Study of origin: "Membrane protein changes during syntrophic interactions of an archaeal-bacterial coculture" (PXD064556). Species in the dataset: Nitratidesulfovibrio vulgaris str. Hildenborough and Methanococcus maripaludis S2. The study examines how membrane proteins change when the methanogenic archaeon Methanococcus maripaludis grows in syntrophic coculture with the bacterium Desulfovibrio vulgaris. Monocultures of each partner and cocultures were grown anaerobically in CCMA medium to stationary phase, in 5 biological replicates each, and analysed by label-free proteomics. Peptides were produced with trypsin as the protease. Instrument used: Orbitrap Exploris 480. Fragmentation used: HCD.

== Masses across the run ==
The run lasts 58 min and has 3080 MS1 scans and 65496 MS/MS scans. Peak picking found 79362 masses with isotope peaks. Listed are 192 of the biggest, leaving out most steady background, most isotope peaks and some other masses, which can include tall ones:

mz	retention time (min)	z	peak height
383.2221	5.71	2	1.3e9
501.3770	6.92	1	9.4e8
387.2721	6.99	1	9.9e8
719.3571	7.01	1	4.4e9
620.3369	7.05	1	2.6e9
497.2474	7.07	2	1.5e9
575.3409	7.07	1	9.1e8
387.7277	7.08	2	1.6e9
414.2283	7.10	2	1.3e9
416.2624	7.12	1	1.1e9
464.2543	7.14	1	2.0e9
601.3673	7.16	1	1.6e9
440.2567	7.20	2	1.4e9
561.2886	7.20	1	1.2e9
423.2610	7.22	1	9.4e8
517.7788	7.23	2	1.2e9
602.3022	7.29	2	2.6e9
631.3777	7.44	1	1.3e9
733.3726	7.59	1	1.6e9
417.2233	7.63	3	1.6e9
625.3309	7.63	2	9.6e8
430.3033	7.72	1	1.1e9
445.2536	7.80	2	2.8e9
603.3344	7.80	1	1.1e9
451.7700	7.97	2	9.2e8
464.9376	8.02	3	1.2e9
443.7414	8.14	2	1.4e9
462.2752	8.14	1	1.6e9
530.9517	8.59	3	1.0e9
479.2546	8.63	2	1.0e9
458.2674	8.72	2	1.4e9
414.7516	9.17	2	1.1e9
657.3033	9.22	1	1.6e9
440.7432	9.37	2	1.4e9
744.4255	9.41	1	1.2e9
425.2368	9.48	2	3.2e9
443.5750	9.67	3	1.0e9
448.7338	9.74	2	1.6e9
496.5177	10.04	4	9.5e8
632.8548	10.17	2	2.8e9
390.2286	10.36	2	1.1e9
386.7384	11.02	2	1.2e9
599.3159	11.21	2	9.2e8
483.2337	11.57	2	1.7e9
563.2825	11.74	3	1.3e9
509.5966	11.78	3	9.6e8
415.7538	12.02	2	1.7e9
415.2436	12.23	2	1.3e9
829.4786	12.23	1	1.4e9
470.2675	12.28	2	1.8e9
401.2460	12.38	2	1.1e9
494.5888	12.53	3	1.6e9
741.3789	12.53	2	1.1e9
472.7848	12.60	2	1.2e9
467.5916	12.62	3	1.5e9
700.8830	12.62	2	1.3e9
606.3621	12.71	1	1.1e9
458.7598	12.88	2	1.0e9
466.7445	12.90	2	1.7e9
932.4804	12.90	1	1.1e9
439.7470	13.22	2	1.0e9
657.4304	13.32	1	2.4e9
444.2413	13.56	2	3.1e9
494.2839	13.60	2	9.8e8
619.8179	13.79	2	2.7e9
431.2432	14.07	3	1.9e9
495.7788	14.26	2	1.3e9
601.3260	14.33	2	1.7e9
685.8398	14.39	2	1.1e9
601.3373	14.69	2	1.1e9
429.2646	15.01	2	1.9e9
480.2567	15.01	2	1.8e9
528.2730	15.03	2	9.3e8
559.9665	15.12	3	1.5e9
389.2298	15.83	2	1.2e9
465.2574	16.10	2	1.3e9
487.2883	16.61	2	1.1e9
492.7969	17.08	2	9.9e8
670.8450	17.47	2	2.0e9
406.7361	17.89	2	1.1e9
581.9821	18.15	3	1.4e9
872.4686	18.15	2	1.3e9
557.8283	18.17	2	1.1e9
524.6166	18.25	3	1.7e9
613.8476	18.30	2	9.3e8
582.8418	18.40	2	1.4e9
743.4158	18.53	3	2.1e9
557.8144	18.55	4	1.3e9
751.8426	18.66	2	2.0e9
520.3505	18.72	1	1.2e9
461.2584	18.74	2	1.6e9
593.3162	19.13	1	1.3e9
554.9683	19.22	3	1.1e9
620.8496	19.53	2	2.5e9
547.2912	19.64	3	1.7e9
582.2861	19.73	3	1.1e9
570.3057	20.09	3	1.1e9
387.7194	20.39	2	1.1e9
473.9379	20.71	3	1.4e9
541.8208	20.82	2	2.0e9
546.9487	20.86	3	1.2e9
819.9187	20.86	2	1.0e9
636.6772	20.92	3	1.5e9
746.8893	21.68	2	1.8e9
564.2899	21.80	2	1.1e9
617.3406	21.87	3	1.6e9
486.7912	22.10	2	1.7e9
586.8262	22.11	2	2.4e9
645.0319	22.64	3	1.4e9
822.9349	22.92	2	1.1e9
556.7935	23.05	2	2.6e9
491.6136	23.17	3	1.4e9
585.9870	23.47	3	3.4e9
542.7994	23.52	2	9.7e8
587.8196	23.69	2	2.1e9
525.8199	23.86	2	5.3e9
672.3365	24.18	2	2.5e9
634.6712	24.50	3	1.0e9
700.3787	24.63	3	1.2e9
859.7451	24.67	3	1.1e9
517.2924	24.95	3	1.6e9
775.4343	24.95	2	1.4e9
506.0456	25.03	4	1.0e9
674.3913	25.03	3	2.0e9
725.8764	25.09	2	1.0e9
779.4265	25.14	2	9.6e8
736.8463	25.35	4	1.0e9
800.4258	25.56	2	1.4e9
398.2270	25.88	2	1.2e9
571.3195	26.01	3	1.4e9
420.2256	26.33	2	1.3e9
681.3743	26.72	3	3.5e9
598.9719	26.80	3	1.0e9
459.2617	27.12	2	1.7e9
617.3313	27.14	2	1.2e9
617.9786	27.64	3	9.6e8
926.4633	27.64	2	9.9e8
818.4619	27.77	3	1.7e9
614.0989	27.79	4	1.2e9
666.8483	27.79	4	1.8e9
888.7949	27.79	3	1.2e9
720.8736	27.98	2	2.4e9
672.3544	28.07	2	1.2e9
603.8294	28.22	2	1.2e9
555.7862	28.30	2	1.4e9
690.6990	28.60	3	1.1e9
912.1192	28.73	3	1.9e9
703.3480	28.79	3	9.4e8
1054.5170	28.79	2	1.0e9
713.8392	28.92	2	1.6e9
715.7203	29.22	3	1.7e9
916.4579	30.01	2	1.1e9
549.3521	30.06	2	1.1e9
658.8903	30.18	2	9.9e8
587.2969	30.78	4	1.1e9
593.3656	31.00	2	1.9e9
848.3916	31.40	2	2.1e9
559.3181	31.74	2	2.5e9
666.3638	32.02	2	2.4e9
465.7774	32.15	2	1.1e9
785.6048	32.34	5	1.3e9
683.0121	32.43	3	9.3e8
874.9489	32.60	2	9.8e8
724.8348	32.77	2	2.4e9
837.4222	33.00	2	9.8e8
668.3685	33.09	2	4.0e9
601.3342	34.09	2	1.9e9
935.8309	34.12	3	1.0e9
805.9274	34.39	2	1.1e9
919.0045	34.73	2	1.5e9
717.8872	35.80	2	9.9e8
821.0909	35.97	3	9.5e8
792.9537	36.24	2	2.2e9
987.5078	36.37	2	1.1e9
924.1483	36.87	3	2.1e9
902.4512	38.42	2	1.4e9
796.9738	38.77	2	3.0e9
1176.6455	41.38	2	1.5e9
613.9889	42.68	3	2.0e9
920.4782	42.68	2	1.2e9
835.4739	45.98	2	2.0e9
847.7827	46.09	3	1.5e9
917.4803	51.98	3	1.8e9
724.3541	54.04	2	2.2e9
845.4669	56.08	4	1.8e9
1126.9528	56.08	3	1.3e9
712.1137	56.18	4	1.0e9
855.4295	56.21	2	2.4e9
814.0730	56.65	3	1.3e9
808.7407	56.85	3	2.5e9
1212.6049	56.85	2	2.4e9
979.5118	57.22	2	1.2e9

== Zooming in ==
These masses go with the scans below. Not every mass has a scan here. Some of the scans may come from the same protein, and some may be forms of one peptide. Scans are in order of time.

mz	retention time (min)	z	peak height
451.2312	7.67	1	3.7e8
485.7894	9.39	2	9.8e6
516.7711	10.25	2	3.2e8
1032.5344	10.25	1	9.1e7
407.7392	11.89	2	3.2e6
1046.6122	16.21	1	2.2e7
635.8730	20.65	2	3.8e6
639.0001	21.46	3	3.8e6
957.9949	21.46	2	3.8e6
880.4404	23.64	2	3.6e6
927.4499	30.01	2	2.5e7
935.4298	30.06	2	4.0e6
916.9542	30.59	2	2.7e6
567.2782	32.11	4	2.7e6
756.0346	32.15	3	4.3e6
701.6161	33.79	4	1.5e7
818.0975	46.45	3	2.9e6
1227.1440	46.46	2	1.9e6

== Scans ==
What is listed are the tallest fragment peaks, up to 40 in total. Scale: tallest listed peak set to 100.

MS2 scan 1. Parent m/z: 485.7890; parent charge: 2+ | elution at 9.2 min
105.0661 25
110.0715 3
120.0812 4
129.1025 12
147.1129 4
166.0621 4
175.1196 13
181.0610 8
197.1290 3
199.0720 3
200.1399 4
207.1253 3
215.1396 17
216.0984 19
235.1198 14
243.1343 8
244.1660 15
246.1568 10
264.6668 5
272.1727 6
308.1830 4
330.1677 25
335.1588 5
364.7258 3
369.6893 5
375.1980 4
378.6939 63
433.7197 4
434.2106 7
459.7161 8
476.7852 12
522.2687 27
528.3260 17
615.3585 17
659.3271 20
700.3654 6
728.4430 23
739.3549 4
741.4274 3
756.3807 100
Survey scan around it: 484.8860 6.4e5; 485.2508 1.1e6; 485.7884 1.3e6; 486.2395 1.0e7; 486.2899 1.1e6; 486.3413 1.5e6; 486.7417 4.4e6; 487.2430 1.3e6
Peak labels:
y6: 728.4430
a2: 215.1396
y5: 615.3585
y4: 528.3260
y1: 175.1196
prec-H2O++: 476.7852
b2: 243.1343
y4++: 264.6668
y5++: 308.1830
y6++: 364.7258
Candidates, best first:
  EILSPQKR: 0.70
Looks chimeric with: SQPHFEAR, 2+, precursor 486.24. Ions: b2 216.0984, y2 246.1568, y3 375.1980, y4 522.2687, y5 659.3271, y6 756.3807

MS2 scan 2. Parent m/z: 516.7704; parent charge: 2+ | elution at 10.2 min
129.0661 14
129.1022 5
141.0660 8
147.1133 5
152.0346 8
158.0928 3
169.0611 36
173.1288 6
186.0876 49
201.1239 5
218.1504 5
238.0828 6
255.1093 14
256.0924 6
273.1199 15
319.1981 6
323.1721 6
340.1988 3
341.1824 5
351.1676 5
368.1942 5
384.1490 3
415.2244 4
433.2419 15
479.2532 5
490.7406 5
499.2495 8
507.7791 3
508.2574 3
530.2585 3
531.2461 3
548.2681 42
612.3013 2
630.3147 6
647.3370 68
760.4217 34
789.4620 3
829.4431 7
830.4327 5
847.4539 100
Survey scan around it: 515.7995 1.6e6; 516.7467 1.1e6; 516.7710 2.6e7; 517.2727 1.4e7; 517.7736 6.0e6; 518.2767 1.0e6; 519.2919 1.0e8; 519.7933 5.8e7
Peak labels:
y8: 847.4539
y6: 647.3370
b2: 186.0876
y5: 548.2681
b2-NH3: 169.0611
y7: 760.4217
y4: 433.2419
b3: 273.1199
b3-H2O: 255.1093
y8-H2O: 829.4431
b3-NH3: 256.0924
y3: 319.1981
y6-NH3: 630.3147
y1-H2O: 129.1022
b4-H2O: 368.1942
y2-NH3: 201.1239
y1: 147.1133
y8-NH3: 830.4327
y9-H2O++: 479.2532
y2: 218.1504
y5-NH3: 531.2461
a2: 158.0928
y5-H2O: 530.2585
prec-NH3++: 508.2574
Candidates, best first:
  GQSLVDNTAK: 0.99

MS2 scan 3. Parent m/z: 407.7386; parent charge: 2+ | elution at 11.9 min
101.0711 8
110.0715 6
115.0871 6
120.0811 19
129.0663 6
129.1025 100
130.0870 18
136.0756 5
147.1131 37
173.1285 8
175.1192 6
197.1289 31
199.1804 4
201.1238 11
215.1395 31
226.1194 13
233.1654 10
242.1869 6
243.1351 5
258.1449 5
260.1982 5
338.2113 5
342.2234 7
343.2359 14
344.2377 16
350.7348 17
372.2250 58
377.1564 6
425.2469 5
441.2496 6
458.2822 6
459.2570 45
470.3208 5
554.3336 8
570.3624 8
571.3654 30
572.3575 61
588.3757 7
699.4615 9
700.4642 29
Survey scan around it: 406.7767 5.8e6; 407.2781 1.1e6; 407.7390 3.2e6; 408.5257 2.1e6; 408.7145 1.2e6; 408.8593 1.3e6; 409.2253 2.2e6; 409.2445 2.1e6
Peak labels:
y1-H2O: 129.1025
y3: 372.2250
y4: 459.2570
y1: 147.1131
a2: 215.1395
y1-NH3: 130.0870
y5-H2O: 554.3336
Imm-Q: 101.0711
y4-H2O: 441.2496
y2-NH3: 258.1449
b3-H2O: 338.2113
b4-H2O: 425.2469
b2: 243.1351
Candidates, best first:
  EILSPQK: 0.70

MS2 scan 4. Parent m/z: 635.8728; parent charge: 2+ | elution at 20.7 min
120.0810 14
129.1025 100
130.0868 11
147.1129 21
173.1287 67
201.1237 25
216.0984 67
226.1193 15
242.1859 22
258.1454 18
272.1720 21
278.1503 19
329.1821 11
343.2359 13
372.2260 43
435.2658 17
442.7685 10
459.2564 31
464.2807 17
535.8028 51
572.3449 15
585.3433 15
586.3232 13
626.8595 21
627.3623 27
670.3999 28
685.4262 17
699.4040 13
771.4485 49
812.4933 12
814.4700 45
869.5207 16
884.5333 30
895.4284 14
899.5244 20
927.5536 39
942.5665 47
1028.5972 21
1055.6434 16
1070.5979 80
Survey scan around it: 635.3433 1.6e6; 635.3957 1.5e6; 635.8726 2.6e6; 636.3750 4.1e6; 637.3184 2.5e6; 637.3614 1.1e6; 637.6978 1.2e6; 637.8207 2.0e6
Peak labels:
y1-H2O: 129.1025
b2: 216.0984
int. LS-CO: 173.1287
y8: 942.5665
y7: 814.4700
y3: 372.2260
y4: 459.2564
prec-NH3++: 627.3623
int. LS: 201.1237
int. IK: 242.1859
prec-H2O++: 626.8595
y1: 147.1129
b8: 899.5244
y2-NH3: 258.1454
y6: 685.4262
y9: 1055.6434
y10++: 585.3433
y5: 572.3449
int. PQ: 226.1193
b5: 586.3232
b6: 699.4040
b7: 812.4933
y1-NH3: 130.0868
b3: 329.1821
Candidates, best first:
  TNIKEILSPQK: 0.99

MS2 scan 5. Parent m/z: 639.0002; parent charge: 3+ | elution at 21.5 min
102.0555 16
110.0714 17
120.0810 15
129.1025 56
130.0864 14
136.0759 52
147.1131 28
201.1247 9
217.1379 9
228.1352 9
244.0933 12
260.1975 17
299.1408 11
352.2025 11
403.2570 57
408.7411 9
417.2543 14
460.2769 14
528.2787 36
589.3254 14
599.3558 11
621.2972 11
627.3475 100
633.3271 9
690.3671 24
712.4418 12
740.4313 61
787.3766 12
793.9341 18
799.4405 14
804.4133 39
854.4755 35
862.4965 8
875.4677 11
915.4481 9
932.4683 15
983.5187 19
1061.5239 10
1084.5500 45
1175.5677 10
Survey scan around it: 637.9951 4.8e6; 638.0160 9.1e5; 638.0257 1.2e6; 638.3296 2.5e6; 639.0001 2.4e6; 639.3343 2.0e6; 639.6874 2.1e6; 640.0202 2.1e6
Peak labels:
b5: 627.3475
b6: 740.4313
y1-H2O: 129.1025
y7: 804.4133
b4: 528.2787
b7: 854.4755
y1: 147.1131
y6: 690.3671
b8: 983.5187
y2: 260.1975
Imm-E: 102.0555
y8: 932.4683
y5: 589.3254
y4: 460.2769
y1-NH3: 130.0864
a6: 712.4418
int. NE: 244.0933
a5: 599.3558
int. LN: 228.1352
y8-NH3: 915.4481
prec-NH3+++: 633.3271
Candidates, best first:
  RLEEVLNEQNTEAEIK: 0.99

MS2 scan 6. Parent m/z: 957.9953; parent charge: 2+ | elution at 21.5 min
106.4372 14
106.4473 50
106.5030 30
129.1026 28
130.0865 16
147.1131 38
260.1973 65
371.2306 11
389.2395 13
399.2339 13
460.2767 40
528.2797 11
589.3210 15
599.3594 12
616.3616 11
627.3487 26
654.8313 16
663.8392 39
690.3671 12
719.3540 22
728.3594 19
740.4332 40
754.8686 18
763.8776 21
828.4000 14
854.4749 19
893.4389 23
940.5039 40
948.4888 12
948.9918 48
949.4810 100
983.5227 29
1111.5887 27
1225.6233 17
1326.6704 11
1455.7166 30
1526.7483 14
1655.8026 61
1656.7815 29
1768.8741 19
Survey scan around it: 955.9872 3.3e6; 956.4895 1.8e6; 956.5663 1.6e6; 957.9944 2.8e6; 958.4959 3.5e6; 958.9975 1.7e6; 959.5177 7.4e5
The same neutral mass as scan 5, at another charge and at about the same time. Recurring here: that scan's b6, b7, b8, y1, y2, y4, y5 and y6.
Peak labels:
prec-NH3++: 949.4810
y2: 260.1973
b14: 1655.8026
prec-H2O++: 948.9918
y4: 460.2767
b6: 740.4332
b11++: 663.8392
y1: 147.1131
b12: 1455.7166
b8: 983.5227
y1-H2O: 129.1026
b5: 627.3487
b12-H2O++: 719.3540
b13++: 763.8776
b12++: 728.3594
b7: 854.4749
b15: 1768.8741
b13-H2O++: 754.8686
b10: 1225.6233
y1-NH3: 130.0865
b11-H2O++: 654.8313
y5: 589.3210
b14++: 828.4000
b13: 1526.7483
y3: 389.2395
b3: 399.2339
y6: 690.3671
b11: 1326.6704
y3-H2O: 371.2306
b4: 528.2797
Candidates, best first:
  RLEEVLNEQNTEAEIK: 0.99

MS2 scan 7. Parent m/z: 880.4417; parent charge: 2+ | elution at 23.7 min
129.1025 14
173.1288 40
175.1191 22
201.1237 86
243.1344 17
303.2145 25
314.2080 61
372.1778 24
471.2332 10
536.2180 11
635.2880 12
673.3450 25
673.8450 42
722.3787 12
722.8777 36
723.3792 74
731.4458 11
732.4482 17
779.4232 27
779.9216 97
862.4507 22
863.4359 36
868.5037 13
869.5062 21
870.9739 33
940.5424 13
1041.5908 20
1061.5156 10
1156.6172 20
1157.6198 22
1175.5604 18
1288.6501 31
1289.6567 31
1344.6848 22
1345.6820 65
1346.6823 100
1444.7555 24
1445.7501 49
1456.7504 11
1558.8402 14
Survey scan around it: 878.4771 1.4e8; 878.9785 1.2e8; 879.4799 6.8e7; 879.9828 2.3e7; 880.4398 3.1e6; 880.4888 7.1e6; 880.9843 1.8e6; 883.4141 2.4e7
Peak labels:
y11 isotope: 1289.6567
y11: 1288.6501
y6-NH3: 673.3450
b3: 372.1778
y10: 1175.5604
b2: 243.1344
y1-H2O: 129.1025
y9: 1061.5156
Candidates, best first:
  LEEVLNEQNTEAEIK selected as M+1: 0.85

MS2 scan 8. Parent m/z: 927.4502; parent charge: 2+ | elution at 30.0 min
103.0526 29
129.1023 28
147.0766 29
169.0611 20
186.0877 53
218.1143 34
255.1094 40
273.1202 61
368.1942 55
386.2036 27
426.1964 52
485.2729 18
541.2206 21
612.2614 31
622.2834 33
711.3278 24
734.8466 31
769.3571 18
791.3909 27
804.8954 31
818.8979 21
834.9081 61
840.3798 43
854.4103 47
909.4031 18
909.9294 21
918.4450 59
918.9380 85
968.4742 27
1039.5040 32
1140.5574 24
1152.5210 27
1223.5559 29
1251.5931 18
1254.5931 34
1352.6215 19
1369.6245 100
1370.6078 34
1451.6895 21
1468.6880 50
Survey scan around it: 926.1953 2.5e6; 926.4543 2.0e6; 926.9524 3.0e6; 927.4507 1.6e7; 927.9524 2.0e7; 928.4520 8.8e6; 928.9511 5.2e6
Relative to scan 2, this peptide measures about 821.36 Da heavier. The peaks in common include that scan's b2 and b3. Shifted by that mass: that scan's y1 to 968.4742 (y9 here), y2 to 1039.5040 (y10 here), y3 to 1140.5574 (y11 here), y4 to 1254.5931 (y12 here), y5 to 1369.6245 (y13 here).
Peak labels:
y13: 1369.6245
prec-NH3++: 918.9380
b3: 273.1202
y16++: 834.9081
prec-H2O++: 918.4450
b4-H2O: 368.1942
b2: 186.0877
y14: 1468.6880
b17++: 854.4103
y8: 840.3798
b3-H2O: 255.1094
y2: 218.1143
y12: 1254.5931
y10: 1039.5040
y6: 612.2614
y14++: 734.8466
y1: 147.0766
b4: 386.2036
y9: 968.4742
y15++: 791.3909
y11: 1140.5574
y7: 711.3278
y5: 541.2206
b16++: 818.8979
b2-NH3: 169.0611
b5: 485.2729
b15++: 769.3571
Candidates, best first:
  GQSLVDNTAKEVADSVAQ with a sodium ion in place of a proton (+21.982 Da); the site is not settled: 0.90

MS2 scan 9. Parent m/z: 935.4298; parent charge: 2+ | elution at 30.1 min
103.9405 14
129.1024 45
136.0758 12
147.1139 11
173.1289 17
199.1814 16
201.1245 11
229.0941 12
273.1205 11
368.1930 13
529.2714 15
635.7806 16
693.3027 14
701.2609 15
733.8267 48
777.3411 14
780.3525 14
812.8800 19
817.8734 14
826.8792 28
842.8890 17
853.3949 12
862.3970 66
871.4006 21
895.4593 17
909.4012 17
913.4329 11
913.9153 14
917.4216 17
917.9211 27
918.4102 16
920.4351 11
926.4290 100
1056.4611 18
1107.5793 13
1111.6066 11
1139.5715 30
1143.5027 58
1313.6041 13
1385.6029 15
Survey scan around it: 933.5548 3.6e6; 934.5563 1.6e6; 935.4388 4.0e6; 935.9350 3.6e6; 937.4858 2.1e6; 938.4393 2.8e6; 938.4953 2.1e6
Peak labels:
prec-H2O++: 926.4290
b17++: 862.3970
b14++: 733.8267
b16++: 826.8792
y16++: 842.8890
int. SL-CO: 173.1289
y12++: 635.7806
y13: 1385.6029
b15++: 777.3411
y13++: 693.3027
b16-H2O++: 817.8734
b4-H2O: 368.1930
b17-H2O++: 853.3949
b3: 273.1205
int. SL: 201.1245
Candidates, best first:
  GQSLVDNTAKEVADSVAQ + a calcium ion in place of two protons (+37.947 Da) (site open): 0.40

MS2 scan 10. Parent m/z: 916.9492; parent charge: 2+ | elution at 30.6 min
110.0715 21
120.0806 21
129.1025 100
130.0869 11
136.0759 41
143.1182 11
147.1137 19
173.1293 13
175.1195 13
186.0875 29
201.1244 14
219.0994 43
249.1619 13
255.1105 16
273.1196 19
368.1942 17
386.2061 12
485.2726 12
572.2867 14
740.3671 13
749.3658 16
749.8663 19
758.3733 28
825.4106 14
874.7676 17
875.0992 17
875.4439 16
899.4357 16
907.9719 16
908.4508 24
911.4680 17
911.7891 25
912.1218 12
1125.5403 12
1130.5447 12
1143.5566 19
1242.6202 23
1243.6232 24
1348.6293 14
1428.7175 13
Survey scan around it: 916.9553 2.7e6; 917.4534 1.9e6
Against scan 8, the neutral mass is about 21.00 Da lighter. Recurring here: scan 8's b2, b3, b4 and b5. Shifted by that mass: that scan's y13 to 1348.6293.
Peak labels:
y2: 219.0994
b2: 186.0875
b15++: 758.3733
b12 isotope: 1243.6232
prec-NH3++: 908.4508
b12: 1242.6202
b11: 1143.5566
b3: 273.1196
b15-NH3++: 749.8663
b4-H2O: 368.1942
b15-H2O++: 749.3658
b3-H2O: 255.1105
y13: 1348.6293
b11++: 572.2867
int. SL: 201.1244
b14: 1428.7175
int. SL-CO: 173.1293
b5: 485.2726
b4: 386.2061
b11-H2O: 1125.5403
Candidates, best first:
  GQSLVDNTAKEVADSVAQ(+0.98): 0.99

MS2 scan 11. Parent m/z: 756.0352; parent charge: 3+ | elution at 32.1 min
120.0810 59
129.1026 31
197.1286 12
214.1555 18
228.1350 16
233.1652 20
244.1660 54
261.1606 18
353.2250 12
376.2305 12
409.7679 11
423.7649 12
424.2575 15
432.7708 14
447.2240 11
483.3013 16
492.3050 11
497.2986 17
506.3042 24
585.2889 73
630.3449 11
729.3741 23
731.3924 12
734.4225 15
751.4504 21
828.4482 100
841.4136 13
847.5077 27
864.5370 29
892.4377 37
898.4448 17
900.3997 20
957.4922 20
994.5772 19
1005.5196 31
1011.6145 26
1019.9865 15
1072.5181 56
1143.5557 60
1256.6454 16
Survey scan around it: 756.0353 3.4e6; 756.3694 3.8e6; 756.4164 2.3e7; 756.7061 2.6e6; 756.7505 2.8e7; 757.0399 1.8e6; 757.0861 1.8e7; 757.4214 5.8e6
Peak labels:
Imm-F: 120.0810
y7: 892.4377
y8: 1005.5196
y1-H2O: 129.1026
y6: 729.3741
b8: 900.3997
y15++: 898.4448
b2: 228.1350
y17++: 1019.9865
y14++: 841.4136
y12-H2O++: 731.3924
Candidates, best first:
  LNNENSDIDFVIYGMEKHK: 0.90
Looks chimeric with: QIAKNPVIFLADEPTGTLDPK, 3+, precursor 756.42. Ions: y2 244.1660, y6 630.3449, b7 751.4504, y8 828.4482, b8 864.5370, y9 957.4922, y10 1072.5181, y11 1143.5557, y12 1256.6454

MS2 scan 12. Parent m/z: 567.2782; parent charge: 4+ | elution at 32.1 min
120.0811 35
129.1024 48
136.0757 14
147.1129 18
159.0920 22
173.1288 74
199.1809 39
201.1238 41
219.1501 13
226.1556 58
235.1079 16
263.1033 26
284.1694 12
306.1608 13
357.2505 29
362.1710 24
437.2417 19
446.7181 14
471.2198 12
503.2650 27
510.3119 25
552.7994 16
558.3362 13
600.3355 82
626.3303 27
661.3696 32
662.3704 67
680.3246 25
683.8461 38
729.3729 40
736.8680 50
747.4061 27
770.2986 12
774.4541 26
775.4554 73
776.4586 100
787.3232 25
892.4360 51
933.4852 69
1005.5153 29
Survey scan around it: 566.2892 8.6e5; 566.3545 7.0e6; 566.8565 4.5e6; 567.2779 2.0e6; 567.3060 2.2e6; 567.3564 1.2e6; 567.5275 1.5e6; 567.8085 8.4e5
Same neutral mass as scan 11, in a different charge state and at about the same time. The peaks in common include scan 11's y6, y7 and y8.
Peak labels:
y7: 892.4360
y1-H2O: 129.1024
y6: 729.3729
y11++: 683.8461
Imm-F: 120.0811
y8: 1005.5153
y10++: 626.3303
y8++: 503.2650
b7: 787.3232
y17+++: 680.3246
int. DFV: 362.1710
y1: 147.1129
y9++: 552.7994
y7++: 446.7181
Imm-Y: 136.0757
b7-NH3: 770.2986
b4: 471.2198
y2: 284.1694
Candidates, best first:
  LNNENSDIDFVIYGMEKHK: 0.99

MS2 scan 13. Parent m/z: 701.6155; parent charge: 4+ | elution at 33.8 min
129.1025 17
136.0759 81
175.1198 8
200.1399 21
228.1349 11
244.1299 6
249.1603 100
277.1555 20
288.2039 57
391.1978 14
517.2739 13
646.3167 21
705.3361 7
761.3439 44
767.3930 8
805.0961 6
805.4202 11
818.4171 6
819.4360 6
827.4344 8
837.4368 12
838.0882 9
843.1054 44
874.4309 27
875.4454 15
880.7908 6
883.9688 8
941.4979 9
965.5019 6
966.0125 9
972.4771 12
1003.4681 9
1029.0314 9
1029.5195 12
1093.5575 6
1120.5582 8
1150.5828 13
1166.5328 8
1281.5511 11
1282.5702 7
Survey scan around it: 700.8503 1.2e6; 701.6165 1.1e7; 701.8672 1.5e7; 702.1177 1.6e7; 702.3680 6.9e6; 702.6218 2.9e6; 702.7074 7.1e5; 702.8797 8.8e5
Peak labels:
a2: 249.1603
Imm-Y: 136.0759
y2: 288.2039
y21+++: 843.1054
y6: 761.3439
y7: 874.4309
y5: 646.3167
int. IN-CO: 200.1399
b2: 277.1555
b3: 391.1978
y19++: 1150.5828
y4: 517.2739
y16++: 972.4771
int. IN: 228.1349
y10: 1281.5511
y8: 1003.4681
y17++: 1029.0314
y19+++: 767.3930
y9: 1166.5328
y1: 175.1198
y11++: 705.3361
y13++: 818.4171
y20+++: 805.0961
y22+++: 880.7908
b16++: 965.5019
int. DK: 244.1299
Candidates, best first:
  YINIDKIGNHLLKDYELDENDIR: 0.99

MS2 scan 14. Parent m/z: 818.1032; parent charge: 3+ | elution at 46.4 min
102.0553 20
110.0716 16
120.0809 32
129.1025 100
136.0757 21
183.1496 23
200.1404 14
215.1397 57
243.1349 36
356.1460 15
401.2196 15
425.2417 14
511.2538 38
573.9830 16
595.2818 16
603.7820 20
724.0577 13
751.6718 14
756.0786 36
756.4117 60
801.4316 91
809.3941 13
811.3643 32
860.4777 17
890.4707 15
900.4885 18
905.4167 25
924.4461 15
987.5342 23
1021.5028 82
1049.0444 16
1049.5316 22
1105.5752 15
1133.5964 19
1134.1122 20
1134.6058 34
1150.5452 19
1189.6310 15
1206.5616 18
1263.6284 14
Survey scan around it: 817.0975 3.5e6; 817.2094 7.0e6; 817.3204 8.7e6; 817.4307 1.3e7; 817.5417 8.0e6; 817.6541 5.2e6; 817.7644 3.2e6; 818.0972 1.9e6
Peak labels:
y1-H2O: 129.1025
y8: 1021.5028
b14-NH3++: 756.4117
a2: 215.1397
y8++: 511.2538
b2: 243.1349
y6: 811.3643
Imm-F: 120.0809
a1: 102.0553
y9: 1150.5452
y7: 924.4461
y19++: 1105.5752
y10: 1263.6284
b4-H2O: 425.2417
Candidates, best first:
  EILSVTFKDGVLEPLSEDFWK: 0.90
Looks chimeric with: QDLRDNYPFGIFSVPMGEIVR, 3+, precursor 818.42. Ions: y7 801.4316, b7 905.4167, y9 987.5342, y10 1134.6058, b10 1206.5616

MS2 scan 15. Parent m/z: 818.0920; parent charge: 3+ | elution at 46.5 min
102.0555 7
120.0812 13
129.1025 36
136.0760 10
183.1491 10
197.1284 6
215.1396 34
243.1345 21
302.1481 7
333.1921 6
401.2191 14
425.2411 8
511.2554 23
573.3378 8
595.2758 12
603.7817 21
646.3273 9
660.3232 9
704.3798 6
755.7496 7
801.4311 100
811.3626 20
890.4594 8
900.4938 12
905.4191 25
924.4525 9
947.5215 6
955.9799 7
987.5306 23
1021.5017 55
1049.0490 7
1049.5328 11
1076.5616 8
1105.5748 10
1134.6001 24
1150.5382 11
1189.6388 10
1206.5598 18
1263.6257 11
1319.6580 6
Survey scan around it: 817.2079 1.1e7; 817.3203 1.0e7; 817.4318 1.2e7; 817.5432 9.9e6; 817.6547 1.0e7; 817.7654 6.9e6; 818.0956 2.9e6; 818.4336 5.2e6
Same precursor as scan 14 and at about the same time. Recurring here: scan 14's b2, y6, y7, y8, y8++, y9, y10 and y19++.
Peak labels:
y8: 1021.5017
y1-H2O: 129.1025
a2: 215.1396
y8++: 511.2554
b2: 243.1345
y6: 811.3626
Imm-F: 120.0812
y9: 1150.5382
y10: 1263.6257
y19++: 1105.5748
b11: 1189.6388
y7: 924.4525
b4-H2O: 425.2411
a1: 102.0555
y16++: 955.9799
y2: 333.1921
Candidates, best first:
  EILSVTFKDGVLEPLSEDFWK: 0.99
Looks chimeric with: QDLRDNYPFGIFSVPMGEIVR, 3+, precursor 818.42. Ions: y5 573.3378, y6 704.3798, y7 801.4311, y8 900.4938, y9 987.5306, y10 1134.6001, b10 1206.5598

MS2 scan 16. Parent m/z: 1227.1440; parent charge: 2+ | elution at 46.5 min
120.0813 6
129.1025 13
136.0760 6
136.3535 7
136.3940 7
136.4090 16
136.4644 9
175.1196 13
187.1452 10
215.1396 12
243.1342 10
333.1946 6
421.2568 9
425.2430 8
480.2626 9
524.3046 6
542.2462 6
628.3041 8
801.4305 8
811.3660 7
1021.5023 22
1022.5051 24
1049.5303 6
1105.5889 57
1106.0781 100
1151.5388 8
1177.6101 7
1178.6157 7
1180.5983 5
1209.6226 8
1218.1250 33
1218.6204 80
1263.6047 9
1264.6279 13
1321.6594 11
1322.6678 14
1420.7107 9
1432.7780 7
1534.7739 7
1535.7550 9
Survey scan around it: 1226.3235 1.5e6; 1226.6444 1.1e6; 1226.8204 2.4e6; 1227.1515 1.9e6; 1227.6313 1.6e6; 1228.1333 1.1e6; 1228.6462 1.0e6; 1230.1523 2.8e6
Peak labels:
prec-NH3++ isotope: 1218.6204
y19++: 1105.5889
prec-NH3++: 1218.1250
y8 isotope: 1022.5051
y8: 1021.5023
y1-H2O: 129.1025
a2: 215.1396
b2: 243.1342
y3: 480.2626
b4-H2O: 425.2430
y6: 811.3660
y2: 333.1946
b5-H2O: 524.3046
Imm-F: 120.0813
int. PLSED: 542.2462
Candidates, best first:
  EILSVTFKDGVLEPLSEDFWK selected as M+1: 0.90

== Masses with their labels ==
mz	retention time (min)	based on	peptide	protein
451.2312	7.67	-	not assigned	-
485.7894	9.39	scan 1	EILSPQKR (uncertain)	DNA polymerase, beta-like region (Q6LXW6), if the peptide is right
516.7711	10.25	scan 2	GQSLVDNTAK	rps19e
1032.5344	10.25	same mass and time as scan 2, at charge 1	GQSLVDNTAK	rps19e
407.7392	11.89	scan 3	EILSPQK (uncertain)	DNA polymerase, beta-like region (Q6LXW6), if the peptide is right
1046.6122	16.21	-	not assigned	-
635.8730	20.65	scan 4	TNIKEILSPQK	DNA polymerase, beta-like region (Q6LXW6)
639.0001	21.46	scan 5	RLEEVLNEQNTEAEIK	DNA polymerase, beta-like region (Q6LXW6)
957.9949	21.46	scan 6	RLEEVLNEQNTEAEIK	DNA polymerase, beta-like region (Q6LXW6)
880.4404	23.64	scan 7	LEEVLNEQNTEAEIK selected as M+1	DNA polymerase, beta-like region (Q6LXW6)
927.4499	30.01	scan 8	GQSLVDNTAKEVADSVAQ + a sodium ion in place of a proton (+21.982 Da) (site open)	rps19e
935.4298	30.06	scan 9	GQSLVDNTAKEVADSVAQ with a calcium ion in place of two protons (+37.947 Da); the site is not settled (only a guess)	rps19e, if the peptide is right
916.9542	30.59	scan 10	GQSLVDNTAKEVADSVAQ(+0.98)	rps19e
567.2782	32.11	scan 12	LNNENSDIDFVIYGMEKHK	DNA polymerase, beta-like region (Q6LXW6)
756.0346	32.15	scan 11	LNNENSDIDFVIYGMEKHK	DNA polymerase, beta-like region (Q6LXW6)
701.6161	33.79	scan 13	YINIDKIGNHLLKDYELDENDIR	DNA polymerase, beta-like region (Q6LXW6)
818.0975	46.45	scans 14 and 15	EILSVTFKDGVLEPLSEDFWK	DNA polymerase, beta-like region (Q6LXW6)
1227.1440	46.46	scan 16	EILSVTFKDGVLEPLSEDFWK selected as M+1	DNA polymerase, beta-like region (Q6LXW6)

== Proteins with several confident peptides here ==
- Scans 2, 8 and 10: 2 peptides of Small ribosomal subunit protein eS19 (rps19e, Q6M0W2). These scans cover residues 124-141 of its 141 residues. Scan 9 may belong here too.
- Scans 4, 5, 6, 7, 11, 12, 13, 14, 15 and 16: 6 peptides of DNA polymerase, beta-like region (MMP1230, Q6LXW6). These scans cover residues 34-56, 100-126, 154-172 and 176-196 of its 352 residues. Scans 1 and 3 may belong here too.